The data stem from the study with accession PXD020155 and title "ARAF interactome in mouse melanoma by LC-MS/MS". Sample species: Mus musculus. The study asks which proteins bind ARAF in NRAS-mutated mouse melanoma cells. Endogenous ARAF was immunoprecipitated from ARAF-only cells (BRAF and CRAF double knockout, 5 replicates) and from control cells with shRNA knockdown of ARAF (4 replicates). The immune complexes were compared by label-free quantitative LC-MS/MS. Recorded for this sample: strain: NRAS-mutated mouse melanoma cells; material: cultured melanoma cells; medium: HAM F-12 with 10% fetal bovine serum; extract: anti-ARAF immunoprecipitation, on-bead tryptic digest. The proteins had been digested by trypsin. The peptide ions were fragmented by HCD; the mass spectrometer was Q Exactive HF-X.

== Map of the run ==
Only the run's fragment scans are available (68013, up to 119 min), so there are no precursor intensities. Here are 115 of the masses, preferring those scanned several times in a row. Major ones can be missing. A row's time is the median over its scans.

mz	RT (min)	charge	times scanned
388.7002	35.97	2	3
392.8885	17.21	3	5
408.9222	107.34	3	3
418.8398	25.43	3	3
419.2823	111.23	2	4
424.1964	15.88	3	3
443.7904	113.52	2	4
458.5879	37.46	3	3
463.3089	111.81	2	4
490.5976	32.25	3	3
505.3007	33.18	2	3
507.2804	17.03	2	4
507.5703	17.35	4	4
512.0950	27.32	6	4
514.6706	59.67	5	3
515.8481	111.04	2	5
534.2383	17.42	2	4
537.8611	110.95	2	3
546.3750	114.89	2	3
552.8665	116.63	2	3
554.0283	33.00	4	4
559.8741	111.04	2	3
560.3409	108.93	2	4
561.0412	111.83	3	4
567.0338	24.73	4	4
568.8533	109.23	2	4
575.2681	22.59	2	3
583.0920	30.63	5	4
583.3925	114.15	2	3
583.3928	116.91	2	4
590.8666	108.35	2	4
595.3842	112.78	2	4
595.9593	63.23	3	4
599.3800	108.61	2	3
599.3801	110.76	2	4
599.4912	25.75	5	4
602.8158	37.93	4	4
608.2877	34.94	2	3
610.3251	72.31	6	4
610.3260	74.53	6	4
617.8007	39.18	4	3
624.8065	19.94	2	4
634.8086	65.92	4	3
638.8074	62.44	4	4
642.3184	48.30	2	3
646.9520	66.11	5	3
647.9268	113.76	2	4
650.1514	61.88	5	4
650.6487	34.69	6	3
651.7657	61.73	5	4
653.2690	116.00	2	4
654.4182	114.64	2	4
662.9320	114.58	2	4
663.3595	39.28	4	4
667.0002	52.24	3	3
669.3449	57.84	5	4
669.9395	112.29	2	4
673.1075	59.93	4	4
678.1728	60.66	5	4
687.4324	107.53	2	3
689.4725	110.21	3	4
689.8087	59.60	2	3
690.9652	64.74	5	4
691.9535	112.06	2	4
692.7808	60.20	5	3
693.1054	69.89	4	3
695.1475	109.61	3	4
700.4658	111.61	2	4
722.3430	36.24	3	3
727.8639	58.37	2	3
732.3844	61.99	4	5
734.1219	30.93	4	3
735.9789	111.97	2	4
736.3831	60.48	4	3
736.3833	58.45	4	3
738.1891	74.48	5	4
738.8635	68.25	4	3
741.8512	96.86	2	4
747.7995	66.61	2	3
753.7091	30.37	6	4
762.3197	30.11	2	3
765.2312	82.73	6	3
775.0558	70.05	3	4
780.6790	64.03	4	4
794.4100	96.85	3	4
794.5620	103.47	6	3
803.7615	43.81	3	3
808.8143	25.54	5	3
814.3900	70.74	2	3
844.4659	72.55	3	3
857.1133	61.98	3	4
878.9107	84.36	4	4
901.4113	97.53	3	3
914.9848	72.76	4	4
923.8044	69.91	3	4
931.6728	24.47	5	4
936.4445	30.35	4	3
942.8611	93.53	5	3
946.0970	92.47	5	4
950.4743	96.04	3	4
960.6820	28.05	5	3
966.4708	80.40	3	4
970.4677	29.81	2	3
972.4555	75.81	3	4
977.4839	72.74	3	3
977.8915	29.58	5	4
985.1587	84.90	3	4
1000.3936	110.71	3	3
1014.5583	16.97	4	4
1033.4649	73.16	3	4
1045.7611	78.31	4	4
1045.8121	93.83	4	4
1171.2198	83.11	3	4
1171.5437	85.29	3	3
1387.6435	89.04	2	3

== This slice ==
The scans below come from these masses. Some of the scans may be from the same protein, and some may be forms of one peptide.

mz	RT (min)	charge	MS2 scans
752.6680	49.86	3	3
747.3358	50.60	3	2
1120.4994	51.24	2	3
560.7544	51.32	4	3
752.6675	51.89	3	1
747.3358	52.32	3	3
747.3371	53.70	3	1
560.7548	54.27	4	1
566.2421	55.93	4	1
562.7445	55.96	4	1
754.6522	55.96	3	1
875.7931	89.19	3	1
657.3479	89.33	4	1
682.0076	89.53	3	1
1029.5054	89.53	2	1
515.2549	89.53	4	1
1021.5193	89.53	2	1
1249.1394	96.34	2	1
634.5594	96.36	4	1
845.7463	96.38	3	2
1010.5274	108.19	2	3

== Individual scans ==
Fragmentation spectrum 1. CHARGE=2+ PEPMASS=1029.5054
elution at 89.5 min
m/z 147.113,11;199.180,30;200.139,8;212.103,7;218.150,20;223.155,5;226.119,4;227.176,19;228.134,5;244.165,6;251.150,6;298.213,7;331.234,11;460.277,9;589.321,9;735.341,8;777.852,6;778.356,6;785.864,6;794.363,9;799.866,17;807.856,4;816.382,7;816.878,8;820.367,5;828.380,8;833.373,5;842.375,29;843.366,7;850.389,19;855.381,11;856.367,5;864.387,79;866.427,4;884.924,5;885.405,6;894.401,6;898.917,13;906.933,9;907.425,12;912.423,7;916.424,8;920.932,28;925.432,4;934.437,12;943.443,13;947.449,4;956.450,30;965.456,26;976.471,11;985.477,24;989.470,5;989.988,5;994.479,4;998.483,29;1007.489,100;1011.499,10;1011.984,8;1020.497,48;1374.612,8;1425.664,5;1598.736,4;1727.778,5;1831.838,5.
Fragment matches:
y1: 147.11
y2: 218.15
y3: 331.23
y4: 460.28
y5: 589.32
y11: 1374.61
y14++: 816.38
y16: 1831.84
y16++: 916.42
b2: 227.18
b3: 298.21
b14: 1598.74
b15: 1727.78
y2-H2O: 200.14
y16-H2O++: 907.43
a2: 199.18
parent-H2O++: 1020.50
y14++ iso1: 816.88
Rank 1: LIAEGTVTLQEFEEEIAK with a potassium ion in place of a proton (+37.956 Da) (unlocalised) - 0.90
Source protein: 2-oxoglutarate dehydrogenase-like, mitochondrial (Ogdhl, B2RXT3)

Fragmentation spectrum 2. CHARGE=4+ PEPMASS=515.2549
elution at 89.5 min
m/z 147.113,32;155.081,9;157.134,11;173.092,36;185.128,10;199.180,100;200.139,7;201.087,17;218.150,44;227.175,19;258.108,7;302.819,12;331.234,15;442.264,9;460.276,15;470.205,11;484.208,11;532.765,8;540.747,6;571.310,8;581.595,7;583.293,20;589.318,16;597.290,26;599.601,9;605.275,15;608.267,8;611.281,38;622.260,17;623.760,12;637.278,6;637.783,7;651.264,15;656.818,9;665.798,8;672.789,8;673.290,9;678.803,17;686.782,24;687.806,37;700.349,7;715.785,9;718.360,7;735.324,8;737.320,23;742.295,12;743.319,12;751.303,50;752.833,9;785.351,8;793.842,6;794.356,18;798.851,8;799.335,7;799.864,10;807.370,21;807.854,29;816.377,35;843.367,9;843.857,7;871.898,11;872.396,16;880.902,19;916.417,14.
Same neutral mass as scan 1, at another charge and at about the same time. A modification may sit on another residue here, which would move the fragments between the two sites. Shared peaks include scan 1's b2, y1, y2, y3, y4, y5, y14++ and y16++.
Fragment matches:
y1: 147.11
y2: 218.15
y3: 331.23
y4: 460.28
y5: 589.32
y6: 718.36
y10++: 637.28
y11++: 687.81
y14++: 816.38
y15++: 880.90
y16++: 916.42
b2: 227.18
y2-H2O: 200.14
y4-H2O: 442.26
y5-H2O: 571.31
y6-H2O: 700.35
y11-H2O++: 678.80
y14-H2O++: 807.37
y15-H2O++: 871.90
a2: 199.18
internal IA-CO: 157.13
internal AE-CO: 173.09
internal IA: 185.13
internal AE: 201.09
internal AEG: 258.11
y10++ iso1: 637.78
y15-H2O++ iso1: 872.40
Rank 1: LIAEGTVTLQEFEEEIAK with a calcium ion in place of two protons (+37.947 Da); the site is not settled - 0.90
Source protein: 2-oxoglutarate dehydrogenase-like, mitochondrial (Ogdhl, B2RXT3)

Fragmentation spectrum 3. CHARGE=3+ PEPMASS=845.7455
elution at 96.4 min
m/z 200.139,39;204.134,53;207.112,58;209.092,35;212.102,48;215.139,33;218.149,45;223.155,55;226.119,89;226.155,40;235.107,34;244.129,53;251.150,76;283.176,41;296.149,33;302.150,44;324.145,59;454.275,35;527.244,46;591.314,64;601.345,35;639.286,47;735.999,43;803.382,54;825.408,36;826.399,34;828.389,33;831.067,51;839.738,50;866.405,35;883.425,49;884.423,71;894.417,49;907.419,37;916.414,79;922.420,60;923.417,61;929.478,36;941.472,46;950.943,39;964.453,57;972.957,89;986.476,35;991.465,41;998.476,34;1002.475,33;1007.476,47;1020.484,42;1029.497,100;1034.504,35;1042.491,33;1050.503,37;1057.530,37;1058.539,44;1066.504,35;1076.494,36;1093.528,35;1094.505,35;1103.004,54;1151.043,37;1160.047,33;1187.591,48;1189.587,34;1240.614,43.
Fragment matches: none
Rank 1: no peptide assigned

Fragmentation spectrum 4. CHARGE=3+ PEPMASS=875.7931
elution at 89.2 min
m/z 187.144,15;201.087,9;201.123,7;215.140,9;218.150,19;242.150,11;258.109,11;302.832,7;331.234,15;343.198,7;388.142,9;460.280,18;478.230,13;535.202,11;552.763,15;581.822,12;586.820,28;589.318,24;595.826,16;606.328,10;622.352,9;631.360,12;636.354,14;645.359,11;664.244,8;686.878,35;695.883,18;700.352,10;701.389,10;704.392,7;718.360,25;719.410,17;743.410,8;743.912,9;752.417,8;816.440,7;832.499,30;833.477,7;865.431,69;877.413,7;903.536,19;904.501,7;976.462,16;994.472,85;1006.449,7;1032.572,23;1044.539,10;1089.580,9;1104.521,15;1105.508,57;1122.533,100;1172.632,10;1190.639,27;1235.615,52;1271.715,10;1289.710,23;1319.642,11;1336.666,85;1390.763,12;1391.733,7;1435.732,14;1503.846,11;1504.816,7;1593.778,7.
Relative to scan 1, the neutral mass is about 567.36 Da heavier. Recurring here: that scan's y2, y3, y4 and y5.
Fragment matches:
y2: 218.15
y3: 331.23
y4: 460.28
y5: 589.32
y6: 718.36
y7: 865.43
y8: 994.47
y9: 1122.53
y10: 1235.62
y11: 1336.67
y12: 1435.73
b4: 478.23
b5: 606.33
b6: 719.41
b7: 832.50
b8: 903.54
b9: 1032.57
b10: 1089.58
b11: 1190.64
b11++: 595.83
b12: 1289.71
b12++: 645.36
b13: 1390.76
b13++: 695.88
b14: 1503.85
b14++: 752.42
y2-NH3: 201.12
y6-H2O: 700.35
y8-H2O: 976.46
y9-H2O: 1104.52
y9-NH3: 1105.51
y9-H2O++: 552.76
y11-NH3: 1319.64
b6-H2O: 701.39
b11-H2O: 1172.63
b11-H2O++: 586.82
b12-H2O: 1271.72
b12-H2O++: 636.35
b13-H2O++: 686.88
b14-H2O++: 743.41
b14-NH3++: 743.91
internal TL-CO: 187.14
internal AE: 201.09
internal TL: 215.14
internal LQ: 242.15
internal QE: 258.11
internal TLQ: 343.20
internal EFEE: 535.20
Rank 1: KYADKLIAEGTVTLQEFEEEIAK - 0.99
Source protein: 2-oxoglutarate dehydrogenase-like, mitochondrial (Ogdhl, B2RXT3)

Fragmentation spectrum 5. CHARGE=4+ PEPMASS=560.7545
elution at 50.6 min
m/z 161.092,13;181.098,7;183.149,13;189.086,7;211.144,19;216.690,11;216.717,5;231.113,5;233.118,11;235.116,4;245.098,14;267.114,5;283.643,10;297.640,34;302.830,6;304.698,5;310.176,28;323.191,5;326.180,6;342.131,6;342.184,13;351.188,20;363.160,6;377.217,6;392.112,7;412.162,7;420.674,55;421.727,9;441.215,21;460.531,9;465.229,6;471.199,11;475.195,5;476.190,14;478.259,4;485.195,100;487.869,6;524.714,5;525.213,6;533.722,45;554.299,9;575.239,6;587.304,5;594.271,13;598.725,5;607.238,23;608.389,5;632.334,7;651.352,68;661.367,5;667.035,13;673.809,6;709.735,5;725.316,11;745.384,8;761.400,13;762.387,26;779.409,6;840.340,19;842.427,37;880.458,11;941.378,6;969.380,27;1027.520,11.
Fragment matches:
y2: 310.18
y3: 441.22
y4: 554.30
y5: 651.35
y5++: 326.18
y6: 779.41
y7: 880.46
y8: 1027.52
b3: 351.19
b4: 465.23
b4++: 233.12
b5: 594.27
b5++: 297.64
b6: 725.32
b6++: 363.16
b7: 840.34
b7++: 420.67
b8: 969.38
b8++: 485.20
b9++: 533.72
b10++: 607.24
b12+++: 487.87
y6-NH3: 762.39
b7-NH3++: 412.16
b8-H2O++: 476.19
b9-H2O++: 524.71
b9-NH3++: 525.21
b10-NH3++: 598.73
a3: 323.19
internal PL-CO: 183.15
internal PL: 211.14
internal DEP: 342.13
internal PLM: 342.18
Rank 1: RGHNEMDEPM(ox)FTQPLMYK - 0.99
Source protein: 2-oxoglutarate dehydrogenase-like, mitochondrial (Ogdhl, B2RXT3)

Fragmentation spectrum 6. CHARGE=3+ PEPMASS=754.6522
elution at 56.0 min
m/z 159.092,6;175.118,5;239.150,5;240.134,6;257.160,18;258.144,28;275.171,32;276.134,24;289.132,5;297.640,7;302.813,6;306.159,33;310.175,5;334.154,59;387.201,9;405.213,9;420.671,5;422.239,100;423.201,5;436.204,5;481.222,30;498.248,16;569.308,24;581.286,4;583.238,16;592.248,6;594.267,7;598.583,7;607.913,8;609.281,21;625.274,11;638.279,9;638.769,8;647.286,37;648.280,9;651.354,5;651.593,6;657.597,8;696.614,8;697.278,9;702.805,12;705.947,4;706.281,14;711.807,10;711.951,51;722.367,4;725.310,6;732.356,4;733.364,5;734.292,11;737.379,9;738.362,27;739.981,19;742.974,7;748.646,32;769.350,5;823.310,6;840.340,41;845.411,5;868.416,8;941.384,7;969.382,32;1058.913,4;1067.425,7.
Fragment matches: none
Rank 1: no peptide assigned

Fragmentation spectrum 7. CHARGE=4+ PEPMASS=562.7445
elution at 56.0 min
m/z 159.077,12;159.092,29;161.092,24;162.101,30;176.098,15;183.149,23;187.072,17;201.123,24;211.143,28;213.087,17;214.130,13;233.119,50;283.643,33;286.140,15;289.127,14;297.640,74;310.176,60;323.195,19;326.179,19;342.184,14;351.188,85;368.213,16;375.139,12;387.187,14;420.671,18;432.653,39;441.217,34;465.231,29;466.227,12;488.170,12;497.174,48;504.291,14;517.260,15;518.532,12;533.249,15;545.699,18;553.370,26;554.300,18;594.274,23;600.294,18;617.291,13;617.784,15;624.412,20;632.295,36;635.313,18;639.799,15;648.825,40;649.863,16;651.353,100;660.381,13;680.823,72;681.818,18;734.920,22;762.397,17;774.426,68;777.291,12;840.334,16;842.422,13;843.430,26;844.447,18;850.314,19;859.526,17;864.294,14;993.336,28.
Compared with scan 5, this peptide measures about 7.96 Da heavier. The peaks in common include that scan's b4++, b5, b5++, y2, y3, y4, y5 and y5++.
Fragment matches:
y2: 310.18
y3: 441.22
y4: 554.30
y5: 651.35
y5++: 326.18
b2: 214.13
b3: 351.19
b3++: 176.10
b4: 465.23
b4++: 233.12
b5: 594.27
b5++: 297.64
b7: 864.29
b7++: 432.65
b8: 993.34
b8++: 497.17
b9++: 545.70
b5-NH3++: 289.13
b8-H2O++: 488.17
a3: 323.20
internal PL-CO: 183.15
internal PL: 211.14
internal PLM: 342.18
Rank 1: RGHNEMDEPMFTQPLMYK + an aluminium ion in place of three protons (+23.958 Da) (site open) - 0.90
Source protein: 2-oxoglutarate dehydrogenase-like, mitochondrial (Ogdhl, B2RXT3)

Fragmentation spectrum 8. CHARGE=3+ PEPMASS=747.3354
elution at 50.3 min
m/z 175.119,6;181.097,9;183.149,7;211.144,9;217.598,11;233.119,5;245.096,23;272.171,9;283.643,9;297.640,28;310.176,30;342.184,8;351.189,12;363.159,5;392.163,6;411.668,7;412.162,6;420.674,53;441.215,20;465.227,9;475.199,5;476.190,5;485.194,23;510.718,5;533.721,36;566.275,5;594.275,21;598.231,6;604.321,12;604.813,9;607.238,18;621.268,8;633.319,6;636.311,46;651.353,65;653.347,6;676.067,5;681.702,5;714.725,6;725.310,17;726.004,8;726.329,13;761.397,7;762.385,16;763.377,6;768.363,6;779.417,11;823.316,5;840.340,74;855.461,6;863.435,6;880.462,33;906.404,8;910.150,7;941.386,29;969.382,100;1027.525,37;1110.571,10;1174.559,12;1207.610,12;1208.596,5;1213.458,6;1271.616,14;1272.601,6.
The same neutral mass as scan 5, at another charge and at about the same time. Shared peaks include that scan's b9++, b10++, y2, y3, y5, y6, y7 and y8.
Fragment matches:
y2: 310.18
y3: 441.22
y5: 651.35
y6: 779.42
y7: 880.46
y8: 1027.53
y9: 1174.56
y10: 1271.62
y10++: 636.31
b3: 351.19
b4: 465.23
b4++: 233.12
b5: 594.28
b5++: 297.64
b6: 725.31
b6++: 363.16
b7: 840.34
b7++: 420.67
b8: 969.38
b8++: 485.19
b9++: 533.72
b10: 1213.46
b10++: 607.24
y6-NH3: 762.39
y7-NH3: 863.44
y10-CH4SO: 1207.61
b7-NH3: 823.32
b7-H2O++: 411.67
b7-NH3++: 412.16
b8-H2O++: 476.19
b10-H2O++: 598.23
a5: 566.28
a8: 941.39
parent-CH4SO+++: 726.00
internal PL-CO: 183.15
internal PL: 211.14
internal PM(ox): 245.10
internal PLM: 342.18
internal PM(ox)F: 392.16
internal PM(ox)FTQ: 621.27
Rank 1: RGHNEMDEPM(ox)FTQPLMYK - 0.99
Source protein: 2-oxoglutarate dehydrogenase-like, mitochondrial (Ogdhl, B2RXT3)

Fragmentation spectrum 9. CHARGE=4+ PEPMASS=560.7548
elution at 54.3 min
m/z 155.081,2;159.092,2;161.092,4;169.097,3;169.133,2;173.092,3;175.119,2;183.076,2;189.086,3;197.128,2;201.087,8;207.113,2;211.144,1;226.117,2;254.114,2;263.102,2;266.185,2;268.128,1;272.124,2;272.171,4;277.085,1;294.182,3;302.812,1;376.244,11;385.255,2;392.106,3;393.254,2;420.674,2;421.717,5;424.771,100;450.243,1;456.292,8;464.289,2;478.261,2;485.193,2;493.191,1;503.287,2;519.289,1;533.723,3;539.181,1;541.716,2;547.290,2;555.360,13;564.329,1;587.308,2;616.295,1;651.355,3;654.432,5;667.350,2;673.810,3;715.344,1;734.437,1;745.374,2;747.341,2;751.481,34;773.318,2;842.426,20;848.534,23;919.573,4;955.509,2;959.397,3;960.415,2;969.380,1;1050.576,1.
Fragment matches:
y5: 651.36
b7++: 420.67
b8: 969.38
b8++: 485.19
b9++: 533.72
parent+++: 747.34
Rank 1: RGHNEMDEPM(ox)FTQPLMYK - 0.35 or RGHNEMDEPMFTQPLM(ox)YK - 0.25
These differ only in where the modification sits.
Source protein: 2-oxoglutarate dehydrogenase-like, mitochondrial (Ogdhl, B2RXT3), if the peptide is right
Apparently also in the isolation window: EAAPPVVAIPR [z=2] - y1 175.12, b2 201.09, b3 272.12, y2 272.17, y3 385.26, y4 456.29, y5 555.36, y6 654.43, y7 751.48, y8 848.53, y9 919.57

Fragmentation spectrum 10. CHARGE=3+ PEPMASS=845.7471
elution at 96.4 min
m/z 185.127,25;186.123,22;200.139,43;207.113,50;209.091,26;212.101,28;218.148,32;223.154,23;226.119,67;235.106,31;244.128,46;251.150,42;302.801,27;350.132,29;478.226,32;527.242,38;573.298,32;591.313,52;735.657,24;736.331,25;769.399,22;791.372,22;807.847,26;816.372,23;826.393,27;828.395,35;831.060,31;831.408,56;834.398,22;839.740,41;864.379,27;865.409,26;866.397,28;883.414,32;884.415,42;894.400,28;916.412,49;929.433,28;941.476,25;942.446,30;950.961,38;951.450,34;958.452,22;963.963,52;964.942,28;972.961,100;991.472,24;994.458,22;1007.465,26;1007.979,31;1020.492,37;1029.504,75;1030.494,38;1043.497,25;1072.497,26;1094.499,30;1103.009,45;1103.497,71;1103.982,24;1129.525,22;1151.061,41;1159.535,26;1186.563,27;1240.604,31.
Fragment matches:
y2: 218.15
y7: 865.41
y8: 994.46
y16++: 916.41
y17++: 972.96
y18++: 1029.50
y20++: 1151.06
y21++: 1186.56
b2: 235.11
b3: 350.13
b4: 478.23
b5: 591.31
b8: 942.45
b19++: 1103.01
b20++: 1159.54
y2-H2O: 200.14
y17-H2O++: 963.96
y18-H2O++: 1020.49
b5-H2O: 573.30
b17-H2O++: 964.94
b19-NH3++: 1094.50
a2: 207.11
parent-H2O+++: 839.74
Rank 1: YADKLIAEGTVTLQEFEEEIAK and a potassium ion in place of a proton (+37.956 Da), position not fixed by the fragments - 0.40
Source protein: 2-oxoglutarate dehydrogenase-like, mitochondrial (Ogdhl, B2RXT3), if the peptide is right

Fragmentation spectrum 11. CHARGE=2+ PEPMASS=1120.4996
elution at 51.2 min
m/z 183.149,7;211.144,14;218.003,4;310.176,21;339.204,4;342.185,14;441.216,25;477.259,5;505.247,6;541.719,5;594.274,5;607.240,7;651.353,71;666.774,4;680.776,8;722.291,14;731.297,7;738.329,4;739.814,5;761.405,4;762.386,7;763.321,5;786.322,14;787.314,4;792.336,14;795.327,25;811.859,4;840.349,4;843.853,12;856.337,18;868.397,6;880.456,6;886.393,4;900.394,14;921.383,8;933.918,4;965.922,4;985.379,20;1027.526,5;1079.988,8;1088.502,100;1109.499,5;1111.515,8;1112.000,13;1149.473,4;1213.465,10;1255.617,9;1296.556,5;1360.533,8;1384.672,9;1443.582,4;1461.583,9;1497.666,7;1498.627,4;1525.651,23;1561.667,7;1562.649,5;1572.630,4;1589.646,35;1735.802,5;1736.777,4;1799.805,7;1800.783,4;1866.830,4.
The same neutral mass as scan 8, at another charge. A modification may sit on another residue here, which would move the fragments between the two sites. Shared peaks include scan 8's b5, b10, b10++, y2, y3, y5, y7 and y8.
Fragment matches:
y2: 310.18
y3: 441.22
y5: 651.35
y7: 880.46
y8: 1027.53
y10: 1255.62
y11: 1384.67
b5: 594.27
b7: 856.34
b8: 985.38
b9++: 541.72
b10: 1213.47
b10++: 607.24
b11: 1360.53
b11++: 680.78
b12: 1461.58
b12++: 731.30
b13: 1589.65
b13++: 795.33
b14++: 843.85
b15++: 900.39
b16++: 965.92
y6-NH3: 762.39
b7-CH4SO: 792.34
b8-CH4SO: 921.38
b10-CH4SO: 1149.47
b12-H2O: 1443.58
b12-H2O++: 722.29
b13-CH4SO: 1525.65
b13-NH3: 1572.63
b13-H2O++: 786.32
b16-CH4SO: 1866.83
parent-CH4SO++: 1088.50
internal PL-CO: 183.15
internal PL: 211.14
internal QPL: 339.20
internal PLM: 342.19
internal PLMY: 505.25
Rank 1: RGHNEM(ox)DEPMFTQPLMYK - 0.99
Source protein: 2-oxoglutarate dehydrogenase-like, mitochondrial (Ogdhl, B2RXT3)

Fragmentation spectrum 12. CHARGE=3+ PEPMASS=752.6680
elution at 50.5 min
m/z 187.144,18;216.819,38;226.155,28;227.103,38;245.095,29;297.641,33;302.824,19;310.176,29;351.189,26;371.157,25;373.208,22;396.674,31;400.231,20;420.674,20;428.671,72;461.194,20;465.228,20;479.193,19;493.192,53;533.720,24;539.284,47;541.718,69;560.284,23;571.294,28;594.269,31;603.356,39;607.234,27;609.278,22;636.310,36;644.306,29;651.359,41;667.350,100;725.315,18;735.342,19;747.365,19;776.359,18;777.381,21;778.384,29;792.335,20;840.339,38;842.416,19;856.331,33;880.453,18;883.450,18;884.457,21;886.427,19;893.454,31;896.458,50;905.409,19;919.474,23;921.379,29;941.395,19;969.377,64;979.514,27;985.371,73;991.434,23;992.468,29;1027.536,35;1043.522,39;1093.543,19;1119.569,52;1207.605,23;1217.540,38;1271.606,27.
Against scan 5, the neutral mass is about 15.99 Da heavier. Recurring here: that scan's b3, b4, b5, b5++, b10++ and y2. Shifted by that mass, divided by the ion's charge: that scan's b6++ to 371.16, b7 to 856.33, b7++ to 428.67, b8 to 985.37, b8++ to 493.19.
Fragment matches:
y2: 310.18
y5: 667.35
y7: 896.46
y8: 1043.52
y10: 1271.61
y10++: 636.31
b3: 351.19
b4: 465.23
b5: 594.27
b5++: 297.64
b6++: 371.16
b7: 856.33
b7++: 428.67
b8: 985.37
b8++: 493.19
b9++: 541.72
b10++: 607.23
y6-NH3: 778.38
b7-CH4SO: 792.34
b8-CH4SO: 921.38
Rank 1: RGHNEM(ox)DEPMFTQPLM(ox)YK - 0.98
Source protein: 2-oxoglutarate dehydrogenase-like, mitochondrial (Ogdhl, B2RXT3)

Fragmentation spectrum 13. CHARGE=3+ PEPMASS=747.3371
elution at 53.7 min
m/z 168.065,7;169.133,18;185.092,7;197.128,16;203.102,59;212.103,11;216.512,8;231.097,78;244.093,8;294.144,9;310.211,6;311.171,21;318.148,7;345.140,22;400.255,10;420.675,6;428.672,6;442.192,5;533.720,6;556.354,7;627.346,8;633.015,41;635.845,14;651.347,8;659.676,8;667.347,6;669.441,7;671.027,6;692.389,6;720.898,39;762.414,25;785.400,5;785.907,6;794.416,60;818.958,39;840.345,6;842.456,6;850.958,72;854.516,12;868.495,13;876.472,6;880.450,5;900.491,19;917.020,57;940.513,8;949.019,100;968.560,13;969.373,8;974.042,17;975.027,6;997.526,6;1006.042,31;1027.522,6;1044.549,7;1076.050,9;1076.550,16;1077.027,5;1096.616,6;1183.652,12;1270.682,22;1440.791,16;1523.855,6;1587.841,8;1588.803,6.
Same neutral mass as scan 5, in a different charge state, but 3 min later. Recurring here: scan 5's b7, b7++, b8, b9++, y5, y7 and y8.
Fragment matches:
y5: 651.35
y7: 880.45
y8: 1027.52
b7: 840.35
b7++: 420.68
b8: 969.37
b9++: 533.72
Rank 1: RGHNEMDEPM(ox)FTQPLMYK - 0.80 or RGHNEMDEPMFTQPLM(ox)YK - 0.10
These differ only in where the modification sits.
Source protein: 2-oxoglutarate dehydrogenase-like, mitochondrial (Ogdhl, B2RXT3)
Apparently also in the isolation window: TENPVIM(ox)GLSSQNGQLRGPVK [z=3] - b2 231.10, b3 345.14, y4 400.26, b4 442.19, y5 556.35, y6 669.44, y8 854.52, y9 968.56, y10 1096.62, y11 1183.65, y12 1270.68, y14 1440.79

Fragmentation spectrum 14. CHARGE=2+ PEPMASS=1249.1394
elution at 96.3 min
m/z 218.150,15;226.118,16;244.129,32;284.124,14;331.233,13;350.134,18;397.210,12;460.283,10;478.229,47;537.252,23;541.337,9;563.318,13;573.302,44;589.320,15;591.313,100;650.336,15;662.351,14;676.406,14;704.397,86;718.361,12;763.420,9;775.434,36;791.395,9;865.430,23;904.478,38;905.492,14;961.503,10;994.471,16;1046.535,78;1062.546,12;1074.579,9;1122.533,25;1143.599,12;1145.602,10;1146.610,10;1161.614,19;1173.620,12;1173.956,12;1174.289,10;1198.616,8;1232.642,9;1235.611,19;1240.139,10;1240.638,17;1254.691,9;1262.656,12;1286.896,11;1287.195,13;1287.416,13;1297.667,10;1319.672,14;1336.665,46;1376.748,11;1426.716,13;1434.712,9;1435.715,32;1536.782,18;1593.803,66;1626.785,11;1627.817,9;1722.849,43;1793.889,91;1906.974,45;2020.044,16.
Relative to scan 4, the neutral mass is about 128.09 Da lighter. The peaks in common include scan 4's y5, y6, y7, y8, y9, y10, y11 and y12. Shifted by that mass: that scan's b4 to 350.13 (b3 here), b5 to 478.23 (b4 here), b6 to 591.31 (b5 here), b7 to 704.40 (b6 here), b8 to 775.43 (b7 here).
Fragment matches:
y2: 218.15
y3: 331.23
y5: 589.32
y6: 718.36
y7: 865.43
y8: 994.47
y9: 1122.53
y10: 1235.61
y11: 1336.67
y12: 1435.72
y13: 1536.78
y14: 1593.80
y15: 1722.85
y16: 1793.89
y17: 1906.97
y18: 2020.04
y19++: 1074.58
b3: 350.13
b4: 478.23
b5: 591.31
b6: 704.40
b7: 775.43
b8: 904.48
b9: 961.50
b10: 1062.55
b11: 1161.61
b12: 1262.66
b5-H2O: 573.30
b11-H2O: 1143.60
a5: 563.32
a6: 676.41
parent-H2O++: 1240.14
parent-NH3++: 1240.64
internal DK: 244.13
Rank 1: YADKLIAEGTVTLQEFEEEIAK - 0.99
Source protein: 2-oxoglutarate dehydrogenase-like, mitochondrial (Ogdhl, B2RXT3)

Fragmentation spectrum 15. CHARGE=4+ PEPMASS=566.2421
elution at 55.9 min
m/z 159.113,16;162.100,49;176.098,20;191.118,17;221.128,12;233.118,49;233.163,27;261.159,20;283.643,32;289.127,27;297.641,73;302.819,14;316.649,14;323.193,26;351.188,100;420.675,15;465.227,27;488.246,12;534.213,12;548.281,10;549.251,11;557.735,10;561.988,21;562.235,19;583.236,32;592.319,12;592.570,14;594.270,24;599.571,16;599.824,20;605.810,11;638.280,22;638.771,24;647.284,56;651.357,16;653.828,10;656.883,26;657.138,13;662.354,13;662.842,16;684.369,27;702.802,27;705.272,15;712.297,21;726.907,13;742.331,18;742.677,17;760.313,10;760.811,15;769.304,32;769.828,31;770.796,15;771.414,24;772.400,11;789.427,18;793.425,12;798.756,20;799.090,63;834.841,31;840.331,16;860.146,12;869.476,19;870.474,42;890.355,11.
Fragment matches: none
Rank 1: no peptide assigned

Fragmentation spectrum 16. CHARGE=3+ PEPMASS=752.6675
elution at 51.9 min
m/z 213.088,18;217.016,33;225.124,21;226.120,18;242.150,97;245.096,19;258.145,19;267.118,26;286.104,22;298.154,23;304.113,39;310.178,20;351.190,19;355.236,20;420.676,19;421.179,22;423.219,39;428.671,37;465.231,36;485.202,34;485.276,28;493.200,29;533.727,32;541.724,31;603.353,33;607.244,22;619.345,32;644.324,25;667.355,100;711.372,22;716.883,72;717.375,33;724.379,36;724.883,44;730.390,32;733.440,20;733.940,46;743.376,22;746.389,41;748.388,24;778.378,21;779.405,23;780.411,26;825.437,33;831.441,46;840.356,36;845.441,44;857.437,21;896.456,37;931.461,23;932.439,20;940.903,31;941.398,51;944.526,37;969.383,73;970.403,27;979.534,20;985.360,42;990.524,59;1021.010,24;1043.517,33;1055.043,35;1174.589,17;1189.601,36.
The same precursor as scan 12. A modification may sit on another residue here, which would move the fragments between the two sites. Shared peaks include scan 12's b3, b4, b10++, y2, y5, y7 and y8.
Fragment matches:
y2: 310.18
y5: 667.36
y7: 896.46
y8: 1043.52
y10++: 644.32
b3: 351.19
b4: 465.23
b7: 840.36
b7++: 420.68
b8: 969.38
b8++: 485.20
b9++: 533.73
b10++: 607.24
y5-CH4SO: 603.35
y6-NH3: 778.38
y8-CH4SO: 979.53
a8: 941.40
Rank 1: RGHNEMDEPM(ox)FTQPLM(ox)YK - 0.99
Source protein: 2-oxoglutarate dehydrogenase-like, mitochondrial (Ogdhl, B2RXT3)

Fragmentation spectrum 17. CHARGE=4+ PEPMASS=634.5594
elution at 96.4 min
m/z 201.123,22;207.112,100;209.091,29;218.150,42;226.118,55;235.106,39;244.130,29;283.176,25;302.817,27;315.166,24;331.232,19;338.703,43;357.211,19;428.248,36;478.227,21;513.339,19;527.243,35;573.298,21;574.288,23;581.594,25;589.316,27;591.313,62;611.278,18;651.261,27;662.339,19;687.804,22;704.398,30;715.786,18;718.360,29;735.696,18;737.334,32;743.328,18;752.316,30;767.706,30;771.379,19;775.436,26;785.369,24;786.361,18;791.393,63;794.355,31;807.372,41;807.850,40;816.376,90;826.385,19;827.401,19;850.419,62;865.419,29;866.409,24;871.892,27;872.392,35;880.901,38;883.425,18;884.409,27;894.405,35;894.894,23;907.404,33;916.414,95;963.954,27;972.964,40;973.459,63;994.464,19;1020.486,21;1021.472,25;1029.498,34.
Fragment matches: none
Rank 1: no peptide assigned

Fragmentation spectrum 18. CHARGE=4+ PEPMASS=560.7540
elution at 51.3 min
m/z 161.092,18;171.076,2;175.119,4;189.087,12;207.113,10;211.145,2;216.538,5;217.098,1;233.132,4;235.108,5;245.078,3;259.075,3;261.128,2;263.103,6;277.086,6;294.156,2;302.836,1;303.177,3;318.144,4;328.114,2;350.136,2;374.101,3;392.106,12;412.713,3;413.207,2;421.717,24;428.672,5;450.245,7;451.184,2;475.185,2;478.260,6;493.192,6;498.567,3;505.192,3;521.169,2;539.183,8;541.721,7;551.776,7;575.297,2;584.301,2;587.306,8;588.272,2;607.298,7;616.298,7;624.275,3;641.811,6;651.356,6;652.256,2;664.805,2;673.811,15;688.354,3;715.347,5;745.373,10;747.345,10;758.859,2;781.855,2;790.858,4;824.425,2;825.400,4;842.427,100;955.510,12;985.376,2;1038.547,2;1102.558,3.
The same neutral mass as scan 11, in a different charge state and at about the same time. The peaks in common include that scan's b8, b9++ and y5.
Fragment matches:
y5: 651.36
b7++: 428.67
b8: 985.38
b8++: 493.19
b9++: 541.72
Rank 1: RGHNEM(ox)DEPMFTQPLMYK - 0.60
Source protein: 2-oxoglutarate dehydrogenase-like, mitochondrial (Ogdhl, B2RXT3), if the peptide is right

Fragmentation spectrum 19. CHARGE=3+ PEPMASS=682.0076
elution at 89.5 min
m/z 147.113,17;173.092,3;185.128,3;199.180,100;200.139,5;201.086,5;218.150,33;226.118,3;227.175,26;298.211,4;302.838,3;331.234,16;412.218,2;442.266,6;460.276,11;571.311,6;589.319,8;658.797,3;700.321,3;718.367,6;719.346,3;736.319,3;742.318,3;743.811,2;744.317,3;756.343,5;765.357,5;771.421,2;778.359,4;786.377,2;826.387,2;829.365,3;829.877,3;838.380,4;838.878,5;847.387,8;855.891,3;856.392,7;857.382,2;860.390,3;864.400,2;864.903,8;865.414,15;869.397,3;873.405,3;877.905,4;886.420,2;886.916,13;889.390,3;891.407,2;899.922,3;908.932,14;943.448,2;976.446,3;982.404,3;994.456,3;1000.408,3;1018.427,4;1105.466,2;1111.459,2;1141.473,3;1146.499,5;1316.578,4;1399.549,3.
Relative to scan 2, this peptide measures about 13.99 Da lighter. The peaks in common include scan 2's b2, y1, y2, y3, y4, y5 and y6.
Fragment matches:
y1: 147.11
y2: 218.15
y3: 331.23
y4: 460.28
y5: 589.32
y6: 718.37
y8: 1018.43
y9: 1146.50
b2: 227.18
b3: 298.21
y2-H2O: 200.14
y4-H2O: 442.27
y5-H2O: 571.31
y15-H2O++: 864.90
a2: 199.18
internal AE-CO: 173.09
internal IA: 185.13
internal AE: 201.09
Rank 1: LIAEGTVTLQEFEEEIAK plus an aluminium ion in place of three protons (+23.958 Da), site not determined - 0.90
Source protein: 2-oxoglutarate dehydrogenase-like, mitochondrial (Ogdhl, B2RXT3)

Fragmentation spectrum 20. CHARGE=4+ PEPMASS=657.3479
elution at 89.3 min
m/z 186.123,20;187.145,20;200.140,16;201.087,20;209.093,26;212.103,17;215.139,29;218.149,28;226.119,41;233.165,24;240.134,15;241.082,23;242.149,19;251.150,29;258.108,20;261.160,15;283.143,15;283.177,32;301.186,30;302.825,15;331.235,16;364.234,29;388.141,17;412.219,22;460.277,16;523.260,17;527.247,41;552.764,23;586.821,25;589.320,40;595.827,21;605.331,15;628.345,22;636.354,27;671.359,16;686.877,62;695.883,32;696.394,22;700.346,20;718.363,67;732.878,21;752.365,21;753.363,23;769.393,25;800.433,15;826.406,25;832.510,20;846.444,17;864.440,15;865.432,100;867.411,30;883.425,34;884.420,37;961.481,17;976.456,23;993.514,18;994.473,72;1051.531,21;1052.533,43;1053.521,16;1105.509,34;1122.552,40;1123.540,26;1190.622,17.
Fragment matches:
y2: 218.15
y3: 331.24
y4: 460.28
y5: 589.32
y6: 718.36
y7: 865.43
y8: 994.47
b11++: 595.83
b13++: 695.88
y2-H2O: 200.14
y6-H2O: 700.35
y8-H2O: 976.46
y9-NH3: 1105.51
y9-H2O++: 552.76
b11-H2O++: 586.82
b12-H2O++: 636.35
b13-H2O++: 686.88
internal AEG: 258.11
Rank 1: KYADKLIAEGTVTLQEFEEEIAK picked at isotope +1 - 0.90
Source protein: 2-oxoglutarate dehydrogenase-like, mitochondrial (Ogdhl, B2RXT3)

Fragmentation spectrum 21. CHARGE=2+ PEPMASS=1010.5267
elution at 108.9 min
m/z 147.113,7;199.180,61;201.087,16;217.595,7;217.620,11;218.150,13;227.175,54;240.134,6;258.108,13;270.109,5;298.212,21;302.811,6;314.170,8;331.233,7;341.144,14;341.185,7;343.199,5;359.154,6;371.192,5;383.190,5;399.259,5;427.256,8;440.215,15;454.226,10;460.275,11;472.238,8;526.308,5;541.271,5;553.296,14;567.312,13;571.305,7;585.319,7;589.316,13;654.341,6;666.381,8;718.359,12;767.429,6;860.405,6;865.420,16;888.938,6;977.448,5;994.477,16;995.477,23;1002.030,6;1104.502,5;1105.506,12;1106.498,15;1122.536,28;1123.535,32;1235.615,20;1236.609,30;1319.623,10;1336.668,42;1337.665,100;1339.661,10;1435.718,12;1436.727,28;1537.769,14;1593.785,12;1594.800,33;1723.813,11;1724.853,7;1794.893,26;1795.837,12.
Compared with scan 19, this peptide measures about 23.96 Da lighter. Shared peaks include scan 19's b2, b3, y1, y2, y3, y4, y5 and y6. Shifted by that mass: that scan's y8 to 994.48, y9 to 1122.54.
Fragment matches:
y1: 147.11
y2: 218.15
y3: 331.23
y4: 460.28
y5: 589.32
y6: 718.36
y7: 865.42
y8: 994.48
y9: 1122.54
y10: 1235.62
y11: 1336.67
y12: 1435.72
y14: 1593.79
b2: 227.18
b3: 298.21
b4: 427.26
b6: 585.32
y5-H2O: 571.31
y8-NH3: 977.45
y9-H2O: 1104.50
y9-NH3: 1105.51
y11-NH3: 1319.62
y16-NH3++: 888.94
b6-H2O: 567.31
b7-H2O: 666.38
b8-H2O: 767.43
a2: 199.18
a4: 399.26
parent-NH3++: 1002.03
internal AE: 201.09
internal QE: 258.11
internal IAE: 314.17
internal TLQ: 343.20
internal AEGT: 359.15
internal LQE: 371.19
internal TLQE: 472.24
y9 iso1: 1123.54
y10 iso1: 1236.61
Rank 1: LIAEGTVTLQEFEEEIAK - 0.99
Source protein: 2-oxoglutarate dehydrogenase-like, mitochondrial (Ogdhl, B2RXT3)

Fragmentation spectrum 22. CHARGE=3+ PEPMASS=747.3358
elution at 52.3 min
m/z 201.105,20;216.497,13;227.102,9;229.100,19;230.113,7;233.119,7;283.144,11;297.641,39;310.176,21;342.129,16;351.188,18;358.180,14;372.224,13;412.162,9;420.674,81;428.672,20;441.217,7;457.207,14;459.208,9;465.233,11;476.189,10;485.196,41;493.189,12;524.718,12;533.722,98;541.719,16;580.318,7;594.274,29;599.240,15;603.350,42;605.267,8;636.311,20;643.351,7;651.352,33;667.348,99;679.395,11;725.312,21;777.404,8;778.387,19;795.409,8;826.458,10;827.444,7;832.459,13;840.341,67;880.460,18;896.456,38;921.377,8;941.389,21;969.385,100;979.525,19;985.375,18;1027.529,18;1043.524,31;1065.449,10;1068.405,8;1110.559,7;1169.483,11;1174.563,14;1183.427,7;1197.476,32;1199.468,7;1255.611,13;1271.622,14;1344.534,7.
Same precursor as scan 8, but 2 min later. A modification may sit on another residue here, which would move the fragments between the two sites. The peaks in common include that scan's b7++, b8, b8++, b9++, y2, y9, y10 and y10++.
Fragment matches:
y2: 310.18
y3: 457.21
y5: 667.35
y6: 795.41
y7: 896.46
y8: 1043.52
y9: 1174.56
y10: 1271.62
y10++: 636.31
b3: 351.19
b4: 465.23
b4++: 233.12
b5: 594.27
b5++: 297.64
b6: 725.31
b7: 840.34
b7++: 420.67
b8: 969.39
b8++: 485.20
b9++: 533.72
b10: 1197.48
b10++: 599.24
b11: 1344.53
y5-CH4SO: 603.35
y6-NH3: 778.39
y7-CH4SO: 832.46
y8-CH4SO: 979.53
y9-CH4SO: 1110.56
b7-NH3++: 412.16
b8-H2O++: 476.19
b9-H2O++: 524.72
a8: 941.39
a10: 1169.48
internal PM-CO: 201.11
internal EP: 227.10
internal PM: 229.10
internal TQ: 230.11
internal DEP: 342.13
internal PLM(ox): 358.18
Rank 1: RGHNEMDEPMFTQPLM(ox)YK - 0.99
Source protein: 2-oxoglutarate dehydrogenase-like, mitochondrial (Ogdhl, B2RXT3)

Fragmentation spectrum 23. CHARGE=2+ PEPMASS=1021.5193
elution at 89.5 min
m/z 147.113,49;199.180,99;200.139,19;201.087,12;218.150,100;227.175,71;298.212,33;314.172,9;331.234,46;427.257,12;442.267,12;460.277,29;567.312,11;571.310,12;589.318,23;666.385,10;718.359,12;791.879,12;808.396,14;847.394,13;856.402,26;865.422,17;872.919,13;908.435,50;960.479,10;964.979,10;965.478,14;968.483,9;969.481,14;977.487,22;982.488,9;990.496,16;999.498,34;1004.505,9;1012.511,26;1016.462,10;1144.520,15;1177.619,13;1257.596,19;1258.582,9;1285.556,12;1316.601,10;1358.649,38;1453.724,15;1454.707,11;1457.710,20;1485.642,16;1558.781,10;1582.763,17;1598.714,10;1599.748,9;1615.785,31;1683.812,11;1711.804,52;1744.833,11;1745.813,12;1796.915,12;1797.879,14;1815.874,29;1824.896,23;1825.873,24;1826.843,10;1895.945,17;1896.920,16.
Relative to scan 21, the neutral mass is about 21.99 Da heavier. The peaks in common include scan 21's b4, y1, y2, y3, y4, y5, y6 and y7. Shifted by that mass: scan 21's y8 to 1016.46, y9 to 1144.52, y10 to 1257.60, y11 to 1358.65, y12 to 1457.71.
Fragment matches:
y1: 147.11
y2: 218.15
y3: 331.23
y4: 460.28
y5: 589.32
y6: 718.36
y7: 865.42
y8: 1016.46
y9: 1144.52
y10: 1257.60
y11: 1358.65
y12: 1457.71
y13: 1558.78
y14: 1615.79
y14++: 808.40
y15: 1744.83
y15++: 872.92
y16: 1815.87
y16++: 908.44
y17++: 964.98
b2: 227.18
b3: 298.21
b4: 427.26
b11: 1177.62
b13: 1453.72
b14: 1582.76
b15: 1711.80
b16: 1824.90
b17: 1895.95
y2-H2O: 200.14
y4-H2O: 442.27
y5-H2O: 571.31
y16-H2O: 1797.88
b6-H2O: 567.31
b7-H2O: 666.39
a2: 199.18
a15: 1683.81
parent-H2O++: 1012.51
internal AE: 201.09
internal IAE: 314.17
y17++ iso1: 965.48
Rank 1: LIAEGTVTLQEFEEEIAK plus a sodium ion in place of a proton (+21.982 Da), site not determined - 0.90
Source protein: 2-oxoglutarate dehydrogenase-like, mitochondrial (Ogdhl, B2RXT3)

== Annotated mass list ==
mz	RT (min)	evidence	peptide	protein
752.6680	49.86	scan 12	RGHNEM(ox)DEPMFTQPLM(ox)YK	Ogdhl
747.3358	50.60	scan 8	RGHNEMDEPM(ox)FTQPLMYK	Ogdhl
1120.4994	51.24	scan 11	RGHNEM(ox)DEPMFTQPLMYK	Ogdhl
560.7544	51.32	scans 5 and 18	RGHNEMDEPM(ox)FTQPLMYK	Ogdhl
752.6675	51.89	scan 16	RGHNEMDEPM(ox)FTQPLM(ox)YK	Ogdhl
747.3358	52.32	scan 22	RGHNEMDEPMFTQPLM(ox)YK	Ogdhl
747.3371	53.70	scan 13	RGHNEMDEPM(ox)FTQPLMYK (site uncertain)	Ogdhl
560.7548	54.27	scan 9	RGHNEMDEPM(ox)FTQPLMYK (only a guess)	Ogdhl, if the peptide is right
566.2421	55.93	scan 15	no label	-
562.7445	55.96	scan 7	RGHNEMDEPMFTQPLMYK with an aluminium ion in place of three protons (+23.958 Da) (unlocalised)	Ogdhl
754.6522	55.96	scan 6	no label	-
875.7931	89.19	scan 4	KYADKLIAEGTVTLQEFEEEIAK	Ogdhl
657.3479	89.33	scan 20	KYADKLIAEGTVTLQEFEEEIAK picked at isotope +1	Ogdhl
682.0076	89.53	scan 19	LIAEGTVTLQEFEEEIAK with an aluminium ion in place of three protons (+23.958 Da); the site is not settled	Ogdhl
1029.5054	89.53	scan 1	LIAEGTVTLQEFEEEIAK with a potassium ion in place of a proton (+37.956 Da); the site is not settled	Ogdhl
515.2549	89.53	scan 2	LIAEGTVTLQEFEEEIAK + a calcium ion in place of two protons (+37.947 Da) (site open)	Ogdhl
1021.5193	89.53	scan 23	LIAEGTVTLQEFEEEIAK with a sodium ion in place of a proton (+21.982 Da) (unlocalised)	Ogdhl
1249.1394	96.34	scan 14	YADKLIAEGTVTLQEFEEEIAK	Ogdhl
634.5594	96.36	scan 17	no label	-
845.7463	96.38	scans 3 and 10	YADKLIAEGTVTLQEFEEEIAK + a potassium ion in place of a proton (+37.956 Da) (site open) (only a guess)	Ogdhl, if the peptide is right
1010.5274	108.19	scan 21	LIAEGTVTLQEFEEEIAK	Ogdhl

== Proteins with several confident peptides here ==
- Scans 1, 2, 4, 5, 7, 8, 11, 12, 13, 14, 16, 19, 20, 21, 22 and 23: 4 peptides of 2-oxoglutarate dehydrogenase-like, mitochondrial (Ogdhl, B2RXT3). These scans cover residues 498-515 and 526-548 of its 1010 residues. Scans 9, 10 and 18 may belong here too.